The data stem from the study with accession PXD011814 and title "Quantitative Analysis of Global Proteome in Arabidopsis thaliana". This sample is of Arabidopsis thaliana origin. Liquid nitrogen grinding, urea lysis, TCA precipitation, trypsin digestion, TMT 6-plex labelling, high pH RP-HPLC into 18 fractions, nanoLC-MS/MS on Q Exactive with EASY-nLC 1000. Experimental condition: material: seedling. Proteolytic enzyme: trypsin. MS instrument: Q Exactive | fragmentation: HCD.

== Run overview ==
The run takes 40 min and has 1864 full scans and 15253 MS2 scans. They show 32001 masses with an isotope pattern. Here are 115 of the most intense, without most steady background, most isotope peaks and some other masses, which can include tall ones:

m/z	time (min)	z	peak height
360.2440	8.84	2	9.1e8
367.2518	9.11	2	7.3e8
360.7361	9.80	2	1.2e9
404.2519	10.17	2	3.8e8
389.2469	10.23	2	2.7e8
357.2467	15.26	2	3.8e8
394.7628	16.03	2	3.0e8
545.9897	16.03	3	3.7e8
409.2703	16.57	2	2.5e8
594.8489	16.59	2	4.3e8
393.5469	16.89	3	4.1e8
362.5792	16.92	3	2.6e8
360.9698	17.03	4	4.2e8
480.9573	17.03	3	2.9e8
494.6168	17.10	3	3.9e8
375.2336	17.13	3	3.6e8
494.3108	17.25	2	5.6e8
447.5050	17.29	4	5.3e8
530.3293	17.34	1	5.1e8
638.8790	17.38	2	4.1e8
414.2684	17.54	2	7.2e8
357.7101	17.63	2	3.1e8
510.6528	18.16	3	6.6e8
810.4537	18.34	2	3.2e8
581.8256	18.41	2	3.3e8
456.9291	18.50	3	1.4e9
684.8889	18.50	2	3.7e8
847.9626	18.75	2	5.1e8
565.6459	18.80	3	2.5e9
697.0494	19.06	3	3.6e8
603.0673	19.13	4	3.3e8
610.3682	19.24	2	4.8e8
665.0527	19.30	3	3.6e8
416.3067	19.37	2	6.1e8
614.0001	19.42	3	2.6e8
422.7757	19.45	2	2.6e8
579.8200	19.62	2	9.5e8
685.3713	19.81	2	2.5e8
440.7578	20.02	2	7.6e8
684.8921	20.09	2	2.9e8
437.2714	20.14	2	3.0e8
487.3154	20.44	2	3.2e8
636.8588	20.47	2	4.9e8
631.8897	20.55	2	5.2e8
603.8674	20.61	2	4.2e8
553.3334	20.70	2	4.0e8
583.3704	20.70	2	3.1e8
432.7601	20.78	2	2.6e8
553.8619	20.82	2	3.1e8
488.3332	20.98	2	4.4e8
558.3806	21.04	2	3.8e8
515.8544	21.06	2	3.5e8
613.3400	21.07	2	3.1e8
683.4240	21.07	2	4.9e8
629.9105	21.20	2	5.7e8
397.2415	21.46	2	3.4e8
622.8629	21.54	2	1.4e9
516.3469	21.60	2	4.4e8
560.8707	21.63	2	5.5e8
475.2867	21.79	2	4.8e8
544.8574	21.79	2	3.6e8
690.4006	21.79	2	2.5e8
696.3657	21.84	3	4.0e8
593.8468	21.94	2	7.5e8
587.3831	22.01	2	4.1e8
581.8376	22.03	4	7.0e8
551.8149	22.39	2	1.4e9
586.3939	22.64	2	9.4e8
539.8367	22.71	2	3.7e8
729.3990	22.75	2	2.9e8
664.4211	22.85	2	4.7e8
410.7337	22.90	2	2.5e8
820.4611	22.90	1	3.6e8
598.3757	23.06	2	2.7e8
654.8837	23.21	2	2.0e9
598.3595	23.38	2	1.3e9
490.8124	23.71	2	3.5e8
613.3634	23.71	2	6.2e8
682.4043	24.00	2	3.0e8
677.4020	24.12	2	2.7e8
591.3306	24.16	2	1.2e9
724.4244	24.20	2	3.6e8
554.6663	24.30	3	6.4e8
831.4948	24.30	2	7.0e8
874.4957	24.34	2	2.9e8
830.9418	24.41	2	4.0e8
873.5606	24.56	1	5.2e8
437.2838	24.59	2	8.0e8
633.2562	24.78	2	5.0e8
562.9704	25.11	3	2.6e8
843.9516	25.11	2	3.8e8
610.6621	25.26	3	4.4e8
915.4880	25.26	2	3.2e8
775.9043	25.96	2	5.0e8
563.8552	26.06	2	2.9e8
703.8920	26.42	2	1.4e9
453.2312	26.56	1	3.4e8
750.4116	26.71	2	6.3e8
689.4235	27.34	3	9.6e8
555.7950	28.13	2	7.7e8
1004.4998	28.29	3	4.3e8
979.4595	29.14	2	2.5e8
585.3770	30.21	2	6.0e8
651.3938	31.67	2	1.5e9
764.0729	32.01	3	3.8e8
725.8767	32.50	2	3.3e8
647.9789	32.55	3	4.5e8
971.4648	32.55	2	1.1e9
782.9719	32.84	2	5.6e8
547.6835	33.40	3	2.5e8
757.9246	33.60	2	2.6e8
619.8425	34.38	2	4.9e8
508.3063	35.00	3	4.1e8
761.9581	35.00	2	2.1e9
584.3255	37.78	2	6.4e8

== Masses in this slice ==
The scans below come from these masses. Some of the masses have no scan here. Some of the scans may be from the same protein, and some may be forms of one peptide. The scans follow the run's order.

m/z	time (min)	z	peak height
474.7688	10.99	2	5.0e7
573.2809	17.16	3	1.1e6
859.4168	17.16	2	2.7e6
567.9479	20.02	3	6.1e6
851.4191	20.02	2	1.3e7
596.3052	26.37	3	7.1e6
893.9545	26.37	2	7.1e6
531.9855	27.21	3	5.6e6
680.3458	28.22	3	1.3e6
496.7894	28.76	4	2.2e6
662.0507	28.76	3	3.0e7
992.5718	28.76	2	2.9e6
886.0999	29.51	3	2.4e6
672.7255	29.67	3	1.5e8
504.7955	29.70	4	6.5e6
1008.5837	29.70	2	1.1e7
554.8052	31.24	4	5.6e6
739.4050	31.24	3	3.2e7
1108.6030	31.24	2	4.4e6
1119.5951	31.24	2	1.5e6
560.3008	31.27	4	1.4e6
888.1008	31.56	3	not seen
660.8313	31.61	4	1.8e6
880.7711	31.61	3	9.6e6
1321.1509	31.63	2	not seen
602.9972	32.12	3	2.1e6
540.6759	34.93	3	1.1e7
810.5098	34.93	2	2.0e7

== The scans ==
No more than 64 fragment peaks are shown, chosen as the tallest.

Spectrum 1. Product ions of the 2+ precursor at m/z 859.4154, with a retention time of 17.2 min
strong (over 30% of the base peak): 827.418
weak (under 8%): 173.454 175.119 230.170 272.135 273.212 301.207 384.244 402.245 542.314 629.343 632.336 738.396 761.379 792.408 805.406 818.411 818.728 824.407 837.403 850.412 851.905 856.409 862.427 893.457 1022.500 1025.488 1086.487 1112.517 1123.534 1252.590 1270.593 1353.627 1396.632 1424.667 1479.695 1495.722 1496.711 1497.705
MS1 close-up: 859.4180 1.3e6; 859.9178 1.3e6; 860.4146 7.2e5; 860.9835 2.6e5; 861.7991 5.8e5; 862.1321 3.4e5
Best candidate: [TMT6plex]-AM[Oxidation]GTSYTETELNR, probability 0.99
Source protein: Probable calcium-binding protein CML27 (CML27, Q9LE22)
Annotation: y(1) at 175.119, y(3) at 402.245, y(5) at 632.336, y(6) at 761.379, y(7) at 862.427, y(8) at 1025.488, y(9) at 1112.517, y(11) at 1270.593, b(1) at 301.207, b(6) at 856.409, b(8) at 1086.487, y(2)-NH3 at 272.135, y(11)-H2O at 1252.590, y(12)-CH4SO at 1353.627, b(2)-CH4SO at 384.244, b(4)-CH4SO at 542.314, b(5)-CH4SO at 629.343, b(6)-CH4SO at 792.408, b(7)-CH4SO at 893.457, b(8)-CH4SO at 1022.500, a(1) at 273.212, parent-CH4SO(2+) at 827.418, parent-H2O(2+) at 850.412, intact tag at 230.170

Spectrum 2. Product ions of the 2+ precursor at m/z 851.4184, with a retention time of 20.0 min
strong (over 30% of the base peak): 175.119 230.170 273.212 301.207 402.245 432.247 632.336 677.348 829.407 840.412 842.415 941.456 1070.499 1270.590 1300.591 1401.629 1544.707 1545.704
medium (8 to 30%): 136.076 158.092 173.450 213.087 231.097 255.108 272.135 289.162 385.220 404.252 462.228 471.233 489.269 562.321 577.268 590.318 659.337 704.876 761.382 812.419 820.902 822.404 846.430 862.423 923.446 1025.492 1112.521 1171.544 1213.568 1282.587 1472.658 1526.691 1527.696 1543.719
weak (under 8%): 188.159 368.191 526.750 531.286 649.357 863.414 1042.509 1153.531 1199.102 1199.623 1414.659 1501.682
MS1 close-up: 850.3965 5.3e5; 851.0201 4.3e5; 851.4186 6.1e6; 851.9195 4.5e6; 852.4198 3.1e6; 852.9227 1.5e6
Compared with scan 1, this peptide measures about 15.99 Da lighter. Recurring here: that scan's y(1), y(3), y(5), y(6), y(7), y(8), y(9) and y(11). Moved by the same mass: scan 1's b(6) to 840.412, b(8) to 1070.499.
Best candidate: [TMT6plex]-AMGTSYTETELNR, probability 0.99
Source protein: Probable calcium-binding protein CML27 (CML27, Q9LE22)
Annotation: y(1) at 175.119, y(2) at 289.162, y(3) at 402.245, y(4) at 531.286, y(5) at 632.336, y(6) at 761.382, y(7) at 862.423, y(8) at 1025.492, y(9) at 1112.521, y(10) at 1213.568, y(11) at 1270.590, y(12) at 1401.629, b(1) at 301.207, b(2) at 432.247, b(3) at 489.269, b(4) at 590.318, b(5) at 677.348, b(6) at 840.412, b(7) at 941.456, b(8) at 1070.499, b(9) at 1171.544, b(10) at 1300.591, y(1)-NH3 at 158.092, y(2)-NH3 at 272.135, y(3)-NH3 at 385.220, b(5)-H2O at 659.337, b(6)-H2O at 822.404, b(7)-H2O at 923.446, b(9)-H2O at 1153.531, b(10)-H2O at 1282.587, a(1) at 273.212, a(2) at 404.252, a(4) at 562.321, a(5) at 649.357, a(6) at 812.419, a(8) at 1042.509, parent-H2O(2+) at 842.415, int(TE-H2O) at 213.087, int(TE) at 231.097, imm(Y) at 136.076, intact tag at 230.170

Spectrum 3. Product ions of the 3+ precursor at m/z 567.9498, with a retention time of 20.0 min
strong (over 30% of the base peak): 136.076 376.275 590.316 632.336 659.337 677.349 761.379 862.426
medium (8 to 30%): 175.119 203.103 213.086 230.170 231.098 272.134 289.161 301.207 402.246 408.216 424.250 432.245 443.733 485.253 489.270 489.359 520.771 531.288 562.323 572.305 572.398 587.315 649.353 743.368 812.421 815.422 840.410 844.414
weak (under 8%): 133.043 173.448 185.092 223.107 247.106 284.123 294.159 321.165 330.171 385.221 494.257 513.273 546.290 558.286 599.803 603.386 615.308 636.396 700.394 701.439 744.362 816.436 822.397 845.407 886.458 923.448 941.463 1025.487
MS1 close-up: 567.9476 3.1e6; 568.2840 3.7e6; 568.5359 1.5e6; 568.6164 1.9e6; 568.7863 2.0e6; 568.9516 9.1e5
Same neutral mass as scan 2, in a different charge state and at about the same time. Recurring here: that scan's y(1), y(2), y(3), y(4), y(5), y(6), y(7) and y(8).
Best candidate: [TMT6plex]-AMGTSYTETELNR, probability 0.99
Source protein: Probable calcium-binding protein CML27 (CML27, Q9LE22)
Annotation: y(1) at 175.119, y(2) at 289.161, y(3) at 402.246, y(4) at 531.288, y(5) at 632.336, y(6) at 761.379, y(7) at 862.426, y(8) at 1025.487, b(1) at 301.207, b(2) at 432.245, b(3) at 489.270, b(4) at 590.316, b(5) at 677.349, b(6) at 840.410, b(7) at 941.463, y(2)-NH3 at 272.134, y(3)-NH3 at 385.221, y(4)-H2O at 513.273, y(5)-NH3 at 615.308, y(6)-H2O at 743.368, y(7)-H2O at 844.414, y(7)-NH3 at 845.407, b(4)-H2O at 572.305, b(5)-H2O at 659.337, b(6)-H2O at 822.397, b(7)-H2O at 923.448, a(4) at 562.323, a(5) at 649.353, a(6) at 812.421, int(TE-CO) at 203.103, int(TE-H2O) at 213.086, int(TE) at 231.098, imm(Y) at 136.076, intact tag at 230.170

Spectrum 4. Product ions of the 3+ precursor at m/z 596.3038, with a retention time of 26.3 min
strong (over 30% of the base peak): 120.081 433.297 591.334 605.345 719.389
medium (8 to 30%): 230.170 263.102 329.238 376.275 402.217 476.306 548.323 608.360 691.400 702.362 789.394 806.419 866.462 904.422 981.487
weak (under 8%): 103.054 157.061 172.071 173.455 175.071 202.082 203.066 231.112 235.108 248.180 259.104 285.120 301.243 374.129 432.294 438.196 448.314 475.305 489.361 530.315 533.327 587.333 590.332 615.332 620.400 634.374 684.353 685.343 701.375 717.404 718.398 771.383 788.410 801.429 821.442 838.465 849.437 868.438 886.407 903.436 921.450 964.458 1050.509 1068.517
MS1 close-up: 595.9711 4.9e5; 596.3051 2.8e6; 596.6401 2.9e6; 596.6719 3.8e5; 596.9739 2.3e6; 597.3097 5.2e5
Best candidate: [TMT6plex]-VFDQFDSNGDGK[TMT6plex], probability 0.99
Source protein: Probable calcium-binding protein CML27 (CML27, Q9LE22)
Annotation: y(1) at 376.275, y(2) at 433.297, y(3) at 548.323, y(4) at 605.345, y(6) at 806.419, y(7) at 921.450, b(1) at 329.238, b(2) at 476.306, b(3) at 591.334, b(4) at 719.389, b(5) at 866.462, b(6) at 981.487, b(7) at 1068.517, y(3)-H2O at 530.315, y(4)-H2O at 587.333, y(6)-H2O at 788.410, y(6)-NH3 at 789.394, y(7)-H2O at 903.436, y(7)-NH3 at 904.422, b(4)-H2O at 701.375, b(4)-NH3 at 702.362, b(5)-NH3 at 849.437, b(6)-NH3 at 964.458, b(7)-H2O at 1050.509, a(1) at 301.243, a(2) at 448.314, a(4) at 691.400, a(5) at 838.465, int(NG) at 172.071, int(DS-CO) at 175.071, int(SN) at 202.082, int(DS) at 203.066, int(FD-CO) at 235.108, int(SNG) at 259.104, int(FD) at 263.102, int(DSNG) at 374.129, imm(F) at 120.081, intact tag at 230.170

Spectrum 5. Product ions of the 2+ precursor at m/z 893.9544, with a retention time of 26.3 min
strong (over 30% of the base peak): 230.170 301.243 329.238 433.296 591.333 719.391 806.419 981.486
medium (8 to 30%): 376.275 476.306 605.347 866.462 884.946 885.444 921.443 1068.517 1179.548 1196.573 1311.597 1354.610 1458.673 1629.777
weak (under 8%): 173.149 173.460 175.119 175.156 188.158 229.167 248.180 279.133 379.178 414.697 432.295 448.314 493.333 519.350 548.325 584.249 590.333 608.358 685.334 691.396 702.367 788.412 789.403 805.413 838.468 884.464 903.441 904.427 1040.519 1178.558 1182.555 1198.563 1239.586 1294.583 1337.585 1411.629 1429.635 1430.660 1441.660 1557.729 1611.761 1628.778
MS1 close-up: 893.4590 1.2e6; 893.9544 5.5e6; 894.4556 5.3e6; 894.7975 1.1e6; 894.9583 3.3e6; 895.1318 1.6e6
Same neutral mass as scan 4, in a different charge state and at about the same time. Recurring here: that scan's b(6), b(7), y(1), y(2), y(3), y(4), y(6) and y(7).
Best candidate: [TMT6plex]-VFDQFDSNGDGK[TMT6plex], probability 0.99
Source protein: Probable calcium-binding protein CML27 (CML27, Q9LE22)
Annotation: y(1) at 376.275, y(2) at 433.296, y(3) at 548.325, y(4) at 605.347, y(6) at 806.419, y(7) at 921.443, y(9) at 1196.573, y(10) at 1311.597, y(11) at 1458.673, b(1) at 329.238, b(2) at 476.306, b(3) at 591.333, b(4) at 719.391, b(5) at 866.462, b(6) at 981.486, b(7) at 1068.517, b(8) at 1182.555, b(9) at 1239.586, b(10) at 1354.610, b(11) at 1411.629, y(6)-H2O at 788.412, y(7)-H2O at 903.441, y(7)-NH3 at 904.427, y(9)-H2O at 1178.558, y(9)-NH3 at 1179.548, y(10)-NH3 at 1294.583, b(4)-NH3 at 702.367, b(10)-NH3 at 1337.585, a(1) at 301.243, a(2) at 448.314, a(4) at 691.396, a(5) at 838.468, a(7) at 1040.519, parent-H2O(2+) at 884.946, parent-NH3(2+) at 885.444, intact tag at 230.170

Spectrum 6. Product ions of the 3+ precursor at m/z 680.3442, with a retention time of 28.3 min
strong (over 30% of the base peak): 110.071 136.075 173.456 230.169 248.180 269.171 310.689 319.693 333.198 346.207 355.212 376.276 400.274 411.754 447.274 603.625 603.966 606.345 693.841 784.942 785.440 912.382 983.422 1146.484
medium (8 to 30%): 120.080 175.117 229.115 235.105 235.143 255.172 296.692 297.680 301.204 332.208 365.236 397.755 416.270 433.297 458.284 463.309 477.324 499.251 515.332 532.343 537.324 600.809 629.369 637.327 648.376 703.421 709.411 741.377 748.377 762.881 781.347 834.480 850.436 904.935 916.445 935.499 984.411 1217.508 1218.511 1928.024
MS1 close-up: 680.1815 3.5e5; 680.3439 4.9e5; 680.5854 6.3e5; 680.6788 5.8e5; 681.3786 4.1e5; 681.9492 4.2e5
Best candidate: [TMT6plex]-AVHTALAYAMNEEFSR, probability 0.99
Source protein: Vesicle-associated membrane protein 711 (VAMP711, O49377)
Annotation: y(1) at 175.117, y(6) at 781.347, y(7) at 912.382, y(8) at 983.422, y(9) at 1146.484, y(10) at 1217.508, b(1) at 301.204, b(2) at 400.274, b(3) at 537.324, b(3)(2+) at 269.171, b(4)(2+) at 319.693, b(5) at 709.411, b(5)(2+) at 355.212, b(6)(2+) at 411.754, b(7)(2+) at 447.274, b(4)-H2O(2+) at 310.689, b(5)-H2O(2+) at 346.207, int(AY) at 235.105, imm(H) at 110.071, imm(F) at 120.080, imm(Y) at 136.075, intact tag at 230.169, y(10)+i at 1218.511

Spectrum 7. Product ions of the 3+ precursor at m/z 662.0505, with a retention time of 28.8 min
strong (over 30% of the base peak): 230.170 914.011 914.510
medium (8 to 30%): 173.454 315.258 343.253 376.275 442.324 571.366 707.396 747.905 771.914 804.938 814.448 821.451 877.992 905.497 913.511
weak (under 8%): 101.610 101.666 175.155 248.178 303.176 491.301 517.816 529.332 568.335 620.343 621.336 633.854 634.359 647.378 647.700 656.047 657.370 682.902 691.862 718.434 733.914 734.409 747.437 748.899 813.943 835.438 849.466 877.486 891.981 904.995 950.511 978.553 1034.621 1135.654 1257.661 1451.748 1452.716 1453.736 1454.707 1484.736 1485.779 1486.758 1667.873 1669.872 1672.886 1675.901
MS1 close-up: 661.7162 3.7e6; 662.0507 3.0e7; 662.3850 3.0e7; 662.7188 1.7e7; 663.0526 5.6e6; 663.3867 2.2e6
Best candidate: [TMT6plex]-LVEFMTGK[TMT6plex]EDK[TMT6plex], probability 0.99
Source protein: Large ribosomal subunit protein eL18y (RPL18B, P42791)
Annotation: y(1) at 376.275, y(2) at 491.301, y(3) at 620.343, y(5) at 1034.621, y(5)(2+) at 517.816, y(6) at 1135.654, y(6)(2+) at 568.335, y(7)(2+) at 633.854, y(8)(2+) at 707.396, y(9)(2+) at 771.914, y(10)(2+) at 821.451, b(1) at 343.253, b(2) at 442.324, b(3) at 571.366, b(4) at 718.434, b(5) at 849.466, b(6) at 950.511, b(8)(2+) at 682.902, b(9)(2+) at 747.437, b(10)(2+) at 804.938, a(1) at 315.258, parent-H2O(3+) at 656.047, intact tag at 230.170, y(7)(2+)+i at 634.359

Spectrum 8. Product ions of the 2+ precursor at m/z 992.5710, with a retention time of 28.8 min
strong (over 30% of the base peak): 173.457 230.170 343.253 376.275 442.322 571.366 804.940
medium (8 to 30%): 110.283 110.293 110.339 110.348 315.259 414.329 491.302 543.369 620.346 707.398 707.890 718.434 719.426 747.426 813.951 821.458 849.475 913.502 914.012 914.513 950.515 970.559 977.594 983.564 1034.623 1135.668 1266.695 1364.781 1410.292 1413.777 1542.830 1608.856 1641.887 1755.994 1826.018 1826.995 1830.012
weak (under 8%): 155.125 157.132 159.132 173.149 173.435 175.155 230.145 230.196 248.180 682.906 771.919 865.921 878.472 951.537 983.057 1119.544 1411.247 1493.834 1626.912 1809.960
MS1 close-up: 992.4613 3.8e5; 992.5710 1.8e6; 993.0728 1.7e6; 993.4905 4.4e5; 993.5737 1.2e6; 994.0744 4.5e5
Same neutral mass as scan 7, in a different charge state and at about the same time. Shared peaks include that scan's y(1), y(2), y(3), y(5), y(6), y(8)(2+), y(9)(2+) and y(10)(2+).
Best candidate: [TMT6plex]-LVEFMTGK[TMT6plex]EDK[TMT6plex], probability 0.99
Source protein: Large ribosomal subunit protein eL18y (RPL18B, P42791)
Annotation: y(1) at 376.275, y(2) at 491.302, y(3) at 620.346, y(4) at 977.594, y(5) at 1034.623, y(6) at 1135.668, y(7) at 1266.695, y(8) at 1413.777, y(8)(2+) at 707.398, y(9) at 1542.830, y(9)(2+) at 771.919, y(10) at 1641.887, y(10)(2+) at 821.458, b(1) at 343.253, b(2) at 442.322, b(3) at 571.366, b(4) at 718.434, b(5) at 849.475, b(6) at 950.515, b(8) at 1364.781, b(8)(2+) at 682.906, b(9) at 1493.834, b(9)(2+) at 747.426, b(10) at 1608.856, b(10)(2+) at 804.940, a(1) at 315.259, a(2) at 414.329, a(3) at 543.369, parent-H2O(2+) at 983.564, intact tag at 230.170

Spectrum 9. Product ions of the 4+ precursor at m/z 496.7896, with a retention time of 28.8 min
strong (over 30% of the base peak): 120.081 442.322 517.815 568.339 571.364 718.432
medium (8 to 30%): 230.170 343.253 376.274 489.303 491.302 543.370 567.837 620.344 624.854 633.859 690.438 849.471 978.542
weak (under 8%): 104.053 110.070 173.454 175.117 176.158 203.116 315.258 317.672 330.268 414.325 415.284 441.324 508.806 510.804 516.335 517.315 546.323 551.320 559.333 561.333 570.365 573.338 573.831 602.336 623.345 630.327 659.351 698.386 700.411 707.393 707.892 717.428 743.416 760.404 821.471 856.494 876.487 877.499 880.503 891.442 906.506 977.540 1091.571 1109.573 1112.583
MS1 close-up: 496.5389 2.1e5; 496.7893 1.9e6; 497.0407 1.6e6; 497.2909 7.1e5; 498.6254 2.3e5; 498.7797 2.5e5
The same neutral mass as scan 7, at another charge and at about the same time. Shared peaks include that scan's b(5), y(1), y(2), y(3), y(5)(2+), y(6)(2+), y(7)(2+) and y(8)(2+).
Best candidate: [TMT6plex]-LVEFMTGK[TMT6plex]EDK[TMT6plex], probability 0.99
Source protein: Large ribosomal subunit protein eL18y (RPL18B, P42791)
Annotation: y(1) at 376.274, y(2) at 491.302, y(3) at 620.344, y(4)(2+) at 489.303, y(5)(2+) at 517.815, y(6)(2+) at 568.339, y(7)(2+) at 633.859, y(8)(2+) at 707.393, b(1) at 343.253, b(2) at 442.322, b(3) at 571.364, b(4) at 718.432, b(5) at 849.471, y(3)-H2O at 602.336, y(5)-H2O(2+) at 508.806, y(6)-H2O(2+) at 559.333, y(7)-H2O(2+) at 624.854, y(8)-H2O(2+) at 698.386, a(1) at 315.258, a(2) at 414.325, a(3) at 543.370, a(4) at 690.438, int(GK[TMT6plex]) at 415.284, int(TGK[TMT6plex]) at 516.335, int(GK[TMT6plex]ED) at 659.351, imm(M) at 104.053, imm(F) at 120.081, intact tag at 230.170, y(8)(2+)+i at 707.892

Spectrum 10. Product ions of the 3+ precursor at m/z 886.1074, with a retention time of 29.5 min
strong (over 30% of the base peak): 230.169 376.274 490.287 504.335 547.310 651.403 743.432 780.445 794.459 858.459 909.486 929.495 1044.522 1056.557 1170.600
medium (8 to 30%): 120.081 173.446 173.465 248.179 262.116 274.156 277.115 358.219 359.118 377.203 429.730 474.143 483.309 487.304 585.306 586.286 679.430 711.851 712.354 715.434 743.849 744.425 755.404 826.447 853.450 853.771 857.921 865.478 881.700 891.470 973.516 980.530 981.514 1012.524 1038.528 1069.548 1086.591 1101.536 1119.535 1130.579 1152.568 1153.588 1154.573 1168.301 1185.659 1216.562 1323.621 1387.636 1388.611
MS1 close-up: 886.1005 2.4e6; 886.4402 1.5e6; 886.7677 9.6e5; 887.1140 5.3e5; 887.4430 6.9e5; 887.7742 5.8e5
Best candidate: [TMT6plex]-M[Oxidation]IGPVDADGDGNVNFEEFQK[TMT6plex], probability 0.99
Source protein: Probable calcium-binding protein CML27 (CML27, Q9LE22)
Annotation: y(1) at 376.274, y(2) at 504.335, y(3) at 651.403, y(4) at 780.445, y(5) at 909.486, y(6) at 1056.557, y(7) at 1170.600, b(1) at 377.203, b(2) at 490.287, b(3) at 547.310, b(5) at 743.432, b(6) at 858.459, b(7) at 929.495, b(8) at 1044.522, b(9) at 1101.536, b(10) at 1216.562, b(12) at 1387.636, y(2)-NH3 at 487.304, y(5)-H2O at 891.470, y(10)-NH3(2+) at 712.354, b(3)-CH4SO at 483.309, b(5)-CH4SO at 679.430, b(6)-CH4SO at 794.459, b(8)-CH4SO at 980.530, b(10)-CH4SO at 1152.568, a(5) at 715.434, int(NF) at 262.116, int(DADG) at 359.118, imm(F) at 120.081, intact tag at 230.169

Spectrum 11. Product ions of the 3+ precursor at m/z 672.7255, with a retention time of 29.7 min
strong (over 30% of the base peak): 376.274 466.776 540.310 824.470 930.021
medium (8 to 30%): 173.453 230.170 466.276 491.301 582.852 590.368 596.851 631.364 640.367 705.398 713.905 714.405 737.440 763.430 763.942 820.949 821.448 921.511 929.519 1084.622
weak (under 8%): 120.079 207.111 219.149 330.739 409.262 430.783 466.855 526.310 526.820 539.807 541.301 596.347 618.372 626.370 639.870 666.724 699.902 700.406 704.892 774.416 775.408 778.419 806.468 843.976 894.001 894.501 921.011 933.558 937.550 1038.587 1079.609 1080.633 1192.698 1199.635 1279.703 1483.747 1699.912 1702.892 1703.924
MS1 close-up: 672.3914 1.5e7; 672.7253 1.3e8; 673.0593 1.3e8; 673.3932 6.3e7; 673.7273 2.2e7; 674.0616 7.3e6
Best candidate: [TMT6plex]-TK[TMT6plex]EDFISFVDK[TMT6plex], probability 0.99
Source protein: Protein disulfide isomerase-like 1-1 (PDIL1-1, Q9XI01)
Annotation: y(1) at 376.274, y(2) at 491.301, y(3) at 590.368, y(4) at 737.440, y(5) at 824.470, y(6) at 937.550, y(7) at 1084.622, y(8) at 1199.635, b(3)(2+) at 409.262, b(4)(2+) at 466.776, b(5) at 1079.609, b(5)(2+) at 540.310, b(6) at 1192.698, b(6)(2+) at 596.851, b(7)(2+) at 640.367, b(8)(2+) at 713.905, b(9)(2+) at 763.430, b(10)(2+) at 820.949, y(5)-H2O at 806.468, b(7)-H2O(2+) at 631.364, b(8)-H2O(2+) at 704.892, parent-H2O(3+) at 666.724, imm(F) at 120.079, intact tag at 230.170, b(8)-H2O(2+)+i at 705.398, b(8)(2+)+i at 714.405, b(10)(2+)+i at 821.448

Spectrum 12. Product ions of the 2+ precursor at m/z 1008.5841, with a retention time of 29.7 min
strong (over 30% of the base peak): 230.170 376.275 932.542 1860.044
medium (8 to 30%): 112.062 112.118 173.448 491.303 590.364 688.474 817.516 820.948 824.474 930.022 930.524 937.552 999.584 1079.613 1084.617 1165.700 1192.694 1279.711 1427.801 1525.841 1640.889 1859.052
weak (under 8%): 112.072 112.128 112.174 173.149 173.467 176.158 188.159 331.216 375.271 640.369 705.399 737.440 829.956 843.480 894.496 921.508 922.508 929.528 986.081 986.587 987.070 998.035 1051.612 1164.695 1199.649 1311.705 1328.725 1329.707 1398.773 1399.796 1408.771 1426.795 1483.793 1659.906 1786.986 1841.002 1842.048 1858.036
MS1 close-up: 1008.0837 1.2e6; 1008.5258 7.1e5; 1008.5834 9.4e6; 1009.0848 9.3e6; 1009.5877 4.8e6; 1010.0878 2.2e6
Same neutral mass as scan 11, in a different charge state and at about the same time. Shared peaks include scan 11's y(1), y(2), y(3), y(4), y(5), y(6), y(7) and y(8).
Best candidate: [TMT6plex]-TK[TMT6plex]EDFISFVDK[TMT6plex], probability 0.99
Source protein: Protein disulfide isomerase-like 1-1 (PDIL1-1, Q9XI01)
Annotation: y(1) at 376.275, y(2) at 491.303, y(3) at 590.364, y(4) at 737.440, y(5) at 824.474, y(6) at 937.552, y(7) at 1084.617, y(8) at 1199.649, y(10)(2+) at 843.480, b(1) at 331.216, b(2) at 688.474, b(3) at 817.516, b(4) at 932.542, b(5) at 1079.613, b(6) at 1192.694, b(7) at 1279.711, b(7)(2+) at 640.369, b(8) at 1426.795, b(10) at 1640.889, b(10)(2+) at 820.948, b(8)-H2O at 1408.771, a(5) at 1051.612, a(6) at 1164.695, parent-H2O(2+) at 999.584, intact tag at 230.170, a(6)+i at 1165.700, b(8)+i at 1427.801

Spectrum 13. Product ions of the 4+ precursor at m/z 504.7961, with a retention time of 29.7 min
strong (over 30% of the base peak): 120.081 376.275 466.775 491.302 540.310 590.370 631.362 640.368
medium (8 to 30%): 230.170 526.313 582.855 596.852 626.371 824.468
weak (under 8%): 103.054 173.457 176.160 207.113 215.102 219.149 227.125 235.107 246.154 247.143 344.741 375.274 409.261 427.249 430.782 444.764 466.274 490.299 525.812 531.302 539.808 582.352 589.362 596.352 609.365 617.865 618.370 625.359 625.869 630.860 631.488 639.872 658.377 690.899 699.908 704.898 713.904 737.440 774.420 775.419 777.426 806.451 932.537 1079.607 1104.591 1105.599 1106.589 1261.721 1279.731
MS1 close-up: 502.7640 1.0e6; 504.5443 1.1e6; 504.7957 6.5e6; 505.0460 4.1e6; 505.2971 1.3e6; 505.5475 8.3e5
Same neutral mass as scan 11, at another charge and at about the same time. Shared peaks include scan 11's b(6)(2+), b(7)(2+), b(8)(2+), y(1), y(2), y(3), y(4) and y(5).
Best candidate: [TMT6plex]-TK[TMT6plex]EDFISFVDK[TMT6plex], probability 0.99
Source protein: Protein disulfide isomerase-like 1-1 (PDIL1-1, Q9XI01)
Annotation: y(1) at 376.275, y(2) at 491.302, y(2)(2+) at 246.154, y(3) at 590.370, y(4) at 737.440, y(5) at 824.468, b(2)(2+) at 344.741, b(3)(2+) at 409.261, b(4) at 932.537, b(4)(2+) at 466.775, b(5) at 1079.607, b(5)(2+) at 540.310, b(6)(2+) at 596.852, b(7) at 1279.731, b(7)(2+) at 640.368, b(8)(2+) at 713.904, b(5)-H2O(2+) at 531.302, b(7)-H2O at 1261.721, b(7)-H2O(2+) at 631.362, b(8)-H2O(2+) at 704.898, int(SF-CO) at 207.113, int(VD) at 215.102, int(FV-CO) at 219.149, int(SF) at 235.107, int(FV) at 247.143, imm(F) at 120.081, intact tag at 230.170

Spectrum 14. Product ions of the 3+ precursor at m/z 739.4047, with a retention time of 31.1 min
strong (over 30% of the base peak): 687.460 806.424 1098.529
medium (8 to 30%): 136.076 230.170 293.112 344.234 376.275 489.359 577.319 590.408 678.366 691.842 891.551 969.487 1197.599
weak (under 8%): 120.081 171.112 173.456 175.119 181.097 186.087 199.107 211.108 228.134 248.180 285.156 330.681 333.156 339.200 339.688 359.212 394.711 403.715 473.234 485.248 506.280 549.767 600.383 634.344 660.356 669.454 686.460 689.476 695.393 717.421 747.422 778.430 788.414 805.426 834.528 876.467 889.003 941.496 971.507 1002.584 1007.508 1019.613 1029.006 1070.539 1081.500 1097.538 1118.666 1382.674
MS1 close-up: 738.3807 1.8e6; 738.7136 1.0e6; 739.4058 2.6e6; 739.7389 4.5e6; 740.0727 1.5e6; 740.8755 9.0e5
Best candidate: [TMT6plex]-EFATQYEVQGFPTIK[TMT6plex], probability 0.99
Source protein: Protein disulfide isomerase-like 1-1 (PDIL1-1, Q9XI01)
Annotation: y(1) at 376.275, y(2) at 489.359, y(3) at 590.408, y(4) at 687.460, y(4)(2+) at 344.234, y(5) at 834.528, y(6) at 891.551, y(7) at 1019.613, y(8) at 1118.666, b(1) at 359.212, b(2) at 506.280, b(3) at 577.319, b(4) at 678.366, b(5) at 806.424, b(6) at 969.487, b(7) at 1098.529, b(8) at 1197.599, b(10) at 1382.674, y(4)-H2O at 669.454, y(7)-NH3 at 1002.584, b(4)-H2O at 660.356, b(5)-H2O at 788.414, b(7)-NH3 at 1081.500, a(5) at 778.430, a(6) at 941.496, a(7) at 1070.539, int(PT-CO) at 171.112, int(PT-H2O) at 181.097, int(QG) at 186.087, int(PT) at 199.107, int(VQ) at 228.134, int(VQG) at 285.156, int(YE) at 293.112, int(QGF) at 333.156, imm(F) at 120.081, imm(Y) at 136.076, intact tag at 230.170

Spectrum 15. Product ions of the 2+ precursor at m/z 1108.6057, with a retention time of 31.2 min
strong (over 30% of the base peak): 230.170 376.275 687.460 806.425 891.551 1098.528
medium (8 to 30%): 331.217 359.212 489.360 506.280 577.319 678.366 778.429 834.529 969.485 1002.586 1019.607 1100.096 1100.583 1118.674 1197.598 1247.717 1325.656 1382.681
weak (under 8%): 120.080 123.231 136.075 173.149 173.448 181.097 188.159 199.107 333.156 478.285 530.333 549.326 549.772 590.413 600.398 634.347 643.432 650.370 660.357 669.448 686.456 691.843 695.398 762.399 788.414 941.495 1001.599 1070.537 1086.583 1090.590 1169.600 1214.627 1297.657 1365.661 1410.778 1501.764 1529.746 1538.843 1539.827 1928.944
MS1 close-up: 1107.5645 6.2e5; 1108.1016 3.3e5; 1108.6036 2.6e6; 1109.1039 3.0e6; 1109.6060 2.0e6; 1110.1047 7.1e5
The same neutral mass as scan 14, at another charge and at about the same time. Shared peaks include scan 14's y(1), y(2), y(3), y(4), y(5), y(6), y(7) and y(8).
Best candidate: [TMT6plex]-EFATQYEVQGFPTIK[TMT6plex], probability 0.99
Source protein: Protein disulfide isomerase-like 1-1 (PDIL1-1, Q9XI01)
Annotation: y(1) at 376.275, y(2) at 489.360, y(3) at 590.413, y(4) at 687.460, y(5) at 834.529, y(6) at 891.551, y(7) at 1019.607, y(8) at 1118.674, y(9) at 1247.717, y(10) at 1410.778, y(11) at 1538.843, b(1) at 359.212, b(2) at 506.280, b(3) at 577.319, b(4) at 678.366, b(5) at 806.425, b(6) at 969.485, b(7) at 1098.528, b(8) at 1197.598, b(9) at 1325.656, b(10) at 1382.681, b(11) at 1529.746, y(4)-H2O at 669.448, y(7)-H2O at 1001.599, y(7)-NH3 at 1002.586, b(4)-H2O at 660.357, b(5)-H2O at 788.414, b(10)-NH3 at 1365.661, a(1) at 331.217, a(2) at 478.285, a(3) at 549.326, a(4) at 650.370, a(5) at 778.429, a(6) at 941.495, a(7) at 1070.537, a(8) at 1169.600, a(9) at 1297.657, parent-NH3(2+) at 1100.096, int(PT-H2O) at 181.097, int(PT) at 199.107, int(QGF) at 333.156, imm(F) at 120.080, imm(Y) at 136.075, intact tag at 230.170

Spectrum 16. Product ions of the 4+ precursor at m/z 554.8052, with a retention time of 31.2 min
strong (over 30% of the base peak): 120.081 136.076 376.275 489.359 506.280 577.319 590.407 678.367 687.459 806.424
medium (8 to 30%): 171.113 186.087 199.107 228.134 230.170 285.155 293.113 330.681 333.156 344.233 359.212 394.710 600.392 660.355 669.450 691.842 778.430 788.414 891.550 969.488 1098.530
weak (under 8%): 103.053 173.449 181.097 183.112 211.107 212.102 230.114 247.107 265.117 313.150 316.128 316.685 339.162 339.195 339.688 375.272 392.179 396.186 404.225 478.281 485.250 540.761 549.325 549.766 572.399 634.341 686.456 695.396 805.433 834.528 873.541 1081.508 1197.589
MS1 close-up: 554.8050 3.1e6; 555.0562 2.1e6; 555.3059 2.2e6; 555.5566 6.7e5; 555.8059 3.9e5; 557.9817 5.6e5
The same neutral mass as scan 14, in a different charge state and at about the same time. Recurring here: scan 14's b(8), y(1), y(2), y(3), y(4), y(4)(2+), y(5) and y(6).
Best candidate: [TMT6plex]-EFATQYEVQGFPTIK[TMT6plex], probability 0.99
Source protein: Protein disulfide isomerase-like 1-1 (PDIL1-1, Q9XI01)
Annotation: y(1) at 376.275, y(2) at 489.359, y(3) at 590.407, y(4) at 687.459, y(4)(2+) at 344.233, y(5) at 834.528, y(6) at 891.550, b(1) at 359.212, b(2) at 506.280, b(3) at 577.319, b(4) at 678.367, b(5) at 806.424, b(6) at 969.488, b(7) at 1098.530, b(8) at 1197.589, y(3)-H2O at 572.399, y(4)-H2O at 669.450, y(6)-H2O at 873.541, b(4)-H2O at 660.355, b(5)-H2O at 788.414, b(7)-NH3 at 1081.508, a(2) at 478.281, a(3) at 549.325, a(5) at 778.430, int(PT-CO) at 171.113, int(PT-H2O) at 181.097, int(QG) at 186.087, int(PT) at 199.107, int(TQ-H2O) at 212.102, int(VQ) at 228.134, int(TQ) at 230.114, int(YE-CO) at 265.117, int(VQG) at 285.155, int(YE) at 293.113, int(QGF) at 333.156, int(YEV) at 392.179, imm(F) at 120.081, imm(Y) at 136.076, intact tag at 230.170

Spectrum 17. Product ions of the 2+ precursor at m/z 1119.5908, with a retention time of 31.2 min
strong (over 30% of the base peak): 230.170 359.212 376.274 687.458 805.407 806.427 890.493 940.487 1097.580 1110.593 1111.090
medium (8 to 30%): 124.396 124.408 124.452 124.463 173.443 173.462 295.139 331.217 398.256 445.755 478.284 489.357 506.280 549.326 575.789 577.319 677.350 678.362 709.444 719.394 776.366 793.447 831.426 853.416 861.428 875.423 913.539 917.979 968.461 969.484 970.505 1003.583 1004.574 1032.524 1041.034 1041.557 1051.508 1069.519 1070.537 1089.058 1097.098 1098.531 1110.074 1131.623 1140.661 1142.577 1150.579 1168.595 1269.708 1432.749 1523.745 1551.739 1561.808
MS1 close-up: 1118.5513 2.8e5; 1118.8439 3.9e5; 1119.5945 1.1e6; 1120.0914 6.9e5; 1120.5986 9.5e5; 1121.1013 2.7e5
Best candidate: unknown

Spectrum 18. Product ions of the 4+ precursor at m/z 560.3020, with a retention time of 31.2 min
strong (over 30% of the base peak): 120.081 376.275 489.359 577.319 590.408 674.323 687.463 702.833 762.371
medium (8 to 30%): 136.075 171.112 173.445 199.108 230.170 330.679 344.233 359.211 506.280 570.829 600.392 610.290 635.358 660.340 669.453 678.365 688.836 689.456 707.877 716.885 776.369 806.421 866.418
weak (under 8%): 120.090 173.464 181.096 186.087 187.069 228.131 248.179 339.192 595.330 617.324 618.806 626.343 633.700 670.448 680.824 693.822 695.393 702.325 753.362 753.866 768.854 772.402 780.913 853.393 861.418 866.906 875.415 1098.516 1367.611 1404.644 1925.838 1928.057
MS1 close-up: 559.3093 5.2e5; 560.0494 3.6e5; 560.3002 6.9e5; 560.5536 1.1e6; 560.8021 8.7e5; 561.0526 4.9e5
Best candidate: no confident match

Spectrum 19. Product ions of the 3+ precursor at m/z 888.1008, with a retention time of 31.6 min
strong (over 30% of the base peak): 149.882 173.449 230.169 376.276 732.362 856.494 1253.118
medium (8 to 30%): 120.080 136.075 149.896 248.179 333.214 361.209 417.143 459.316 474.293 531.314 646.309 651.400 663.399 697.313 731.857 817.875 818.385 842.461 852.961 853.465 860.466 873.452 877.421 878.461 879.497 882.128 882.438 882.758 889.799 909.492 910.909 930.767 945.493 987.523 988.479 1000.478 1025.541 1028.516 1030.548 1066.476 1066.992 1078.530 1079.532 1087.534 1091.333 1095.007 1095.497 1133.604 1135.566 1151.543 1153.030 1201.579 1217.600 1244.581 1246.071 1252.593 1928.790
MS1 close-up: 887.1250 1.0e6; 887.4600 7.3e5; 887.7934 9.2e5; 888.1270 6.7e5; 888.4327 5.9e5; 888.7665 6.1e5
Best candidate: unknown

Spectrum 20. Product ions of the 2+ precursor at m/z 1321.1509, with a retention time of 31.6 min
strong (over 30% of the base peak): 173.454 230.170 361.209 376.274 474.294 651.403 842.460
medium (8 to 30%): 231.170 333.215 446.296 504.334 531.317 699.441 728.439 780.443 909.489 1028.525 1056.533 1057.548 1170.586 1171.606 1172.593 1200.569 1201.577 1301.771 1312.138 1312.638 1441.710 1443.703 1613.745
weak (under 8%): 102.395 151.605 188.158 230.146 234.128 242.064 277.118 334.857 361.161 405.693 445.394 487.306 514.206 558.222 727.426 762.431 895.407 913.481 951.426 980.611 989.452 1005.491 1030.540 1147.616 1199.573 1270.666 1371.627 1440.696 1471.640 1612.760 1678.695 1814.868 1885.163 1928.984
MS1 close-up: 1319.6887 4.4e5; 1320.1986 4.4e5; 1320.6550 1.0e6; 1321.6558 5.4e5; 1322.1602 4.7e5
Best candidate: [TMT6plex]-MIGPVDADGDGNVN[Deamidated]FEEFQK[TMT6plex], probability 0.25; else [TMT6plex]-MIGPVDADGDGNVNFEEFQK[TMT6plex] as its M+1 isotope, probability 0.20; else [TMT6plex]-MIGPVDADGDGN[Deamidated]VNFEEFQK[TMT6plex], probability 0.20
Source protein: Probable calcium-binding protein CML27 (CML27, Q9LE22), if the peptide is right
Annotation under the best match: y(1) at 376.274, y(2) at 504.334, y(3) at 651.403, y(4) at 780.443, y(5) at 909.489, y(8) at 1270.666, y(10) at 1441.710, y(12) at 1613.745, b(1) at 361.209, b(2) at 474.294, b(3) at 531.317, b(5) at 727.426, b(6) at 842.460, b(8) at 1028.525, b(10) at 1200.569, b(12) at 1371.627, y(2)-NH3 at 487.306, y(4)-H2O at 762.431, a(1) at 333.215, a(2) at 446.296, a(5) at 699.441, parent-H2O(2+) at 1312.138, parent-NH3(2+) at 1312.638, int(FE) at 277.118, intact tag at 230.170, b(10)+i at 1201.577

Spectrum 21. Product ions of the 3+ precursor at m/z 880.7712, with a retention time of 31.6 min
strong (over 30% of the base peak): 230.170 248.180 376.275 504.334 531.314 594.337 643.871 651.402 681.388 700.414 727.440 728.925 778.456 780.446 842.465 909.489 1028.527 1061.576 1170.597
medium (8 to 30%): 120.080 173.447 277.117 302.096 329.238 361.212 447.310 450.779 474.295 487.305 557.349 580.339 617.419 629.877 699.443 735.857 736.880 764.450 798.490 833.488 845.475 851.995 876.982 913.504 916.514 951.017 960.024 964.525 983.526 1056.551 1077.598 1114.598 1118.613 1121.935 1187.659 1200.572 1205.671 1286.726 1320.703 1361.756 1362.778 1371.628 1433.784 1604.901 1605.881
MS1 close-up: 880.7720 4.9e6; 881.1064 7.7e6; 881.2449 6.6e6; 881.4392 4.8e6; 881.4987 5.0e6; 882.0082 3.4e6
Relative to scan 10, this peptide measures about 16.01 Da lighter. Recurring here: scan 10's y(1), y(2), y(3), y(4), y(5), y(6) and y(7). Shifted by that mass: that scan's b(3) to 531.314, b(5) to 727.440, b(6) to 842.465, b(7) to 913.504, b(8) to 1028.527.
Best candidate: [TMT6plex]-MIGPVDADGDGNVNFEEFQK[TMT6plex], probability 0.99
Source protein: Probable calcium-binding protein CML27 (CML27, Q9LE22)
Annotation: y(1) at 376.275, y(2) at 504.334, y(3) at 651.402, y(4) at 780.446, y(5) at 909.489, y(6) at 1056.551, y(7) at 1170.597, b(1) at 361.212, b(2) at 474.295, b(3) at 531.314, b(5) at 727.440, b(6) at 842.465, b(7) at 913.504, b(8) at 1028.527, b(10) at 1200.572, b(12) at 1371.628, y(2)-NH3 at 487.305, a(5) at 699.443, int(DAD) at 302.096, imm(F) at 120.080, intact tag at 230.170

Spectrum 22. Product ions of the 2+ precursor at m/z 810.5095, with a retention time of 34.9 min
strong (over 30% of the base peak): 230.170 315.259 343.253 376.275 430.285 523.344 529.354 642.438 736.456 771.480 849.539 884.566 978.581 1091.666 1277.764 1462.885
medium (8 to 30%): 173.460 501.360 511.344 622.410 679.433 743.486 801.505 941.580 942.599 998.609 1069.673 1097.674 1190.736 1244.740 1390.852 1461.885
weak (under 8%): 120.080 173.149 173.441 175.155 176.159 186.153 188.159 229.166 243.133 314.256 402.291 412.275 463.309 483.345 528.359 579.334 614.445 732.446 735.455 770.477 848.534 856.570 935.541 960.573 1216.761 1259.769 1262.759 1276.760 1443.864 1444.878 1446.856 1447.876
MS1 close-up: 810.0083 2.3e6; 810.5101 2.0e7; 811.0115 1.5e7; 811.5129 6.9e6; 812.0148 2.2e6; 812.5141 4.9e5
Best candidate: [TMT6plex]-ISVLELGGVFK[TMT6plex], probability 0.99
Source protein: Probable calcium-binding protein CML27 (CML27, Q9LE22)
Annotation: y(1) at 376.275, y(2) at 523.344, y(3) at 622.410, y(4) at 679.433, y(5) at 736.456, y(6) at 849.539, y(7) at 978.581, y(8) at 1091.666, y(9) at 1190.736, y(10) at 1277.764, b(1) at 343.253, b(2) at 430.285, b(3) at 529.354, b(4) at 642.438, b(5) at 771.480, b(6) at 884.566, b(7) at 941.580, b(8) at 998.609, b(9) at 1097.674, b(10) at 1244.740, y(7)-H2O at 960.573, b(2)-H2O at 412.275, b(3)-H2O at 511.344, a(1) at 315.259, a(2) at 402.291, a(3) at 501.360, a(4) at 614.445, a(5) at 743.486, a(6) at 856.570, parent-H2O(2+) at 801.505, int(LE) at 243.133, imm(F) at 120.080, intact tag at 230.170

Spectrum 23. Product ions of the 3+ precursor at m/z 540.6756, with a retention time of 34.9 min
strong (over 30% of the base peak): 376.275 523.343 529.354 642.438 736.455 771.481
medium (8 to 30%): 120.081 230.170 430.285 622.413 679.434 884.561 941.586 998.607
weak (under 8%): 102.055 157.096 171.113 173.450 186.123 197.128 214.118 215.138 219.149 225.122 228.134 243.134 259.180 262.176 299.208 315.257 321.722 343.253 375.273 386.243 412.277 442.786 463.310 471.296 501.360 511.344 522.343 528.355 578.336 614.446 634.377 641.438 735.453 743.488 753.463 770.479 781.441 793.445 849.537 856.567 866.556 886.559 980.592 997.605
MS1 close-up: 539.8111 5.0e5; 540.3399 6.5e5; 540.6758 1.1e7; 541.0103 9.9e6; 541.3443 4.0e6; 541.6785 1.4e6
Same neutral mass as scan 22, in a different charge state and at about the same time. Recurring here: that scan's b(7), b(8), y(1), y(2), y(3), y(4), y(5) and y(6).
Best candidate: [TMT6plex]-ISVLELGGVFK[TMT6plex], probability 0.99
Source protein: Probable calcium-binding protein CML27 (CML27, Q9LE22)
Annotation: y(1) at 376.275, y(2) at 523.343, y(2)(2+) at 262.176, y(3) at 622.413, y(4) at 679.434, y(5) at 736.455, y(6) at 849.537, b(1) at 343.253, b(2) at 430.285, b(3) at 529.354, b(4) at 642.438, b(5) at 771.481, b(6) at 884.561, b(7) at 941.586, b(8) at 998.607, b(2)-H2O at 412.277, b(3)-H2O at 511.344, b(5)-H2O at 753.463, b(6)-H2O at 866.556, b(8)-H2O at 980.592, a(1) at 315.257, a(3) at 501.360, a(4) at 614.446, a(5) at 743.488, a(6) at 856.567, int(GV) at 157.096, int(LG) at 171.113, int(GGV) at 214.118, int(LE-CO) at 215.138, int(LE-H2O) at 225.122, int(LGG) at 228.134, int(LE) at 243.134, imm(E) at 102.055, imm(F) at 120.081, intact tag at 230.170

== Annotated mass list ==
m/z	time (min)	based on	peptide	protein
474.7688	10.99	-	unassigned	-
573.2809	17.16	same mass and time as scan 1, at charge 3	[TMT6plex]-AM[Oxidation]GTSYTETELNR	CML27
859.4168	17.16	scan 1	[TMT6plex]-AM[Oxidation]GTSYTETELNR	CML27
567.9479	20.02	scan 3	[TMT6plex]-AMGTSYTETELNR	CML27
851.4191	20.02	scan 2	[TMT6plex]-AMGTSYTETELNR	CML27
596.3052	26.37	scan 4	[TMT6plex]-VFDQFDSNGDGK[TMT6plex]	CML27
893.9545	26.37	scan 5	[TMT6plex]-VFDQFDSNGDGK[TMT6plex]	CML27
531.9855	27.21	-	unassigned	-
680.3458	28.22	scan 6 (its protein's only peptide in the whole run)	[TMT6plex]-AVHTALAYAMNEEFSR	VAMP711 (rests on one peptide)
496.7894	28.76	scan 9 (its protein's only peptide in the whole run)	[TMT6plex]-LVEFMTGK[TMT6plex]EDK[TMT6plex]	RPL18B (rests on one peptide)
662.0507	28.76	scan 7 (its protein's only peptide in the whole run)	[TMT6plex]-LVEFMTGK[TMT6plex]EDK[TMT6plex]	RPL18B (rests on one peptide)
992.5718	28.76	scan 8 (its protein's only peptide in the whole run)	[TMT6plex]-LVEFMTGK[TMT6plex]EDK[TMT6plex]	RPL18B (rests on one peptide)
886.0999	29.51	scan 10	[TMT6plex]-M[Oxidation]IGPVDADGDGNVNFEEFQK[TMT6plex]	CML27
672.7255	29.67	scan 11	[TMT6plex]-TK[TMT6plex]EDFISFVDK[TMT6plex]	PDIL1-1
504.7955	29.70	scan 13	[TMT6plex]-TK[TMT6plex]EDFISFVDK[TMT6plex]	PDIL1-1
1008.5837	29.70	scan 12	[TMT6plex]-TK[TMT6plex]EDFISFVDK[TMT6plex]	PDIL1-1
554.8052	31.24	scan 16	[TMT6plex]-EFATQYEVQGFPTIK[TMT6plex]	PDIL1-1
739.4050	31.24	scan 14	[TMT6plex]-EFATQYEVQGFPTIK[TMT6plex]	PDIL1-1
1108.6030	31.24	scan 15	[TMT6plex]-EFATQYEVQGFPTIK[TMT6plex]	PDIL1-1
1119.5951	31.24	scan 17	unassigned	-
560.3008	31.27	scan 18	unassigned	-
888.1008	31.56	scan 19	unassigned	-
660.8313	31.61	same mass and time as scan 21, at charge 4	[TMT6plex]-MIGPVDADGDGNVNFEEFQK[TMT6plex]	CML27
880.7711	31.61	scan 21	[TMT6plex]-MIGPVDADGDGNVNFEEFQK[TMT6plex]	CML27
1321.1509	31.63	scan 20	[TMT6plex]-MIGPVDADGDGNVN[Deamidated]FEEFQK[TMT6plex] (only a guess)	CML27, if the peptide is right
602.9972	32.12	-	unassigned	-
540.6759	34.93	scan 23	[TMT6plex]-ISVLELGGVFK[TMT6plex]	CML27
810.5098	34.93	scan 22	[TMT6plex]-ISVLELGGVFK[TMT6plex]	CML27

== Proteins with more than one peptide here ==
- Scans 1, 2, 3, 4, 5, 10, 21, 22 and 23: 4 peptides of Probable calcium-binding protein CML27 (CML27, Q9LE22). These scans cover residues 27-62 and 132-151 of its 170 residues. Scan 20 may belong here too.
- Scans 11, 12, 13, 14, 15 and 16: 2 peptides of Protein disulfide isomerase-like 1-1 (PDIL1-1, Q9XI01). These scans cover residues 97-111 and 469-479 of its 501 residues.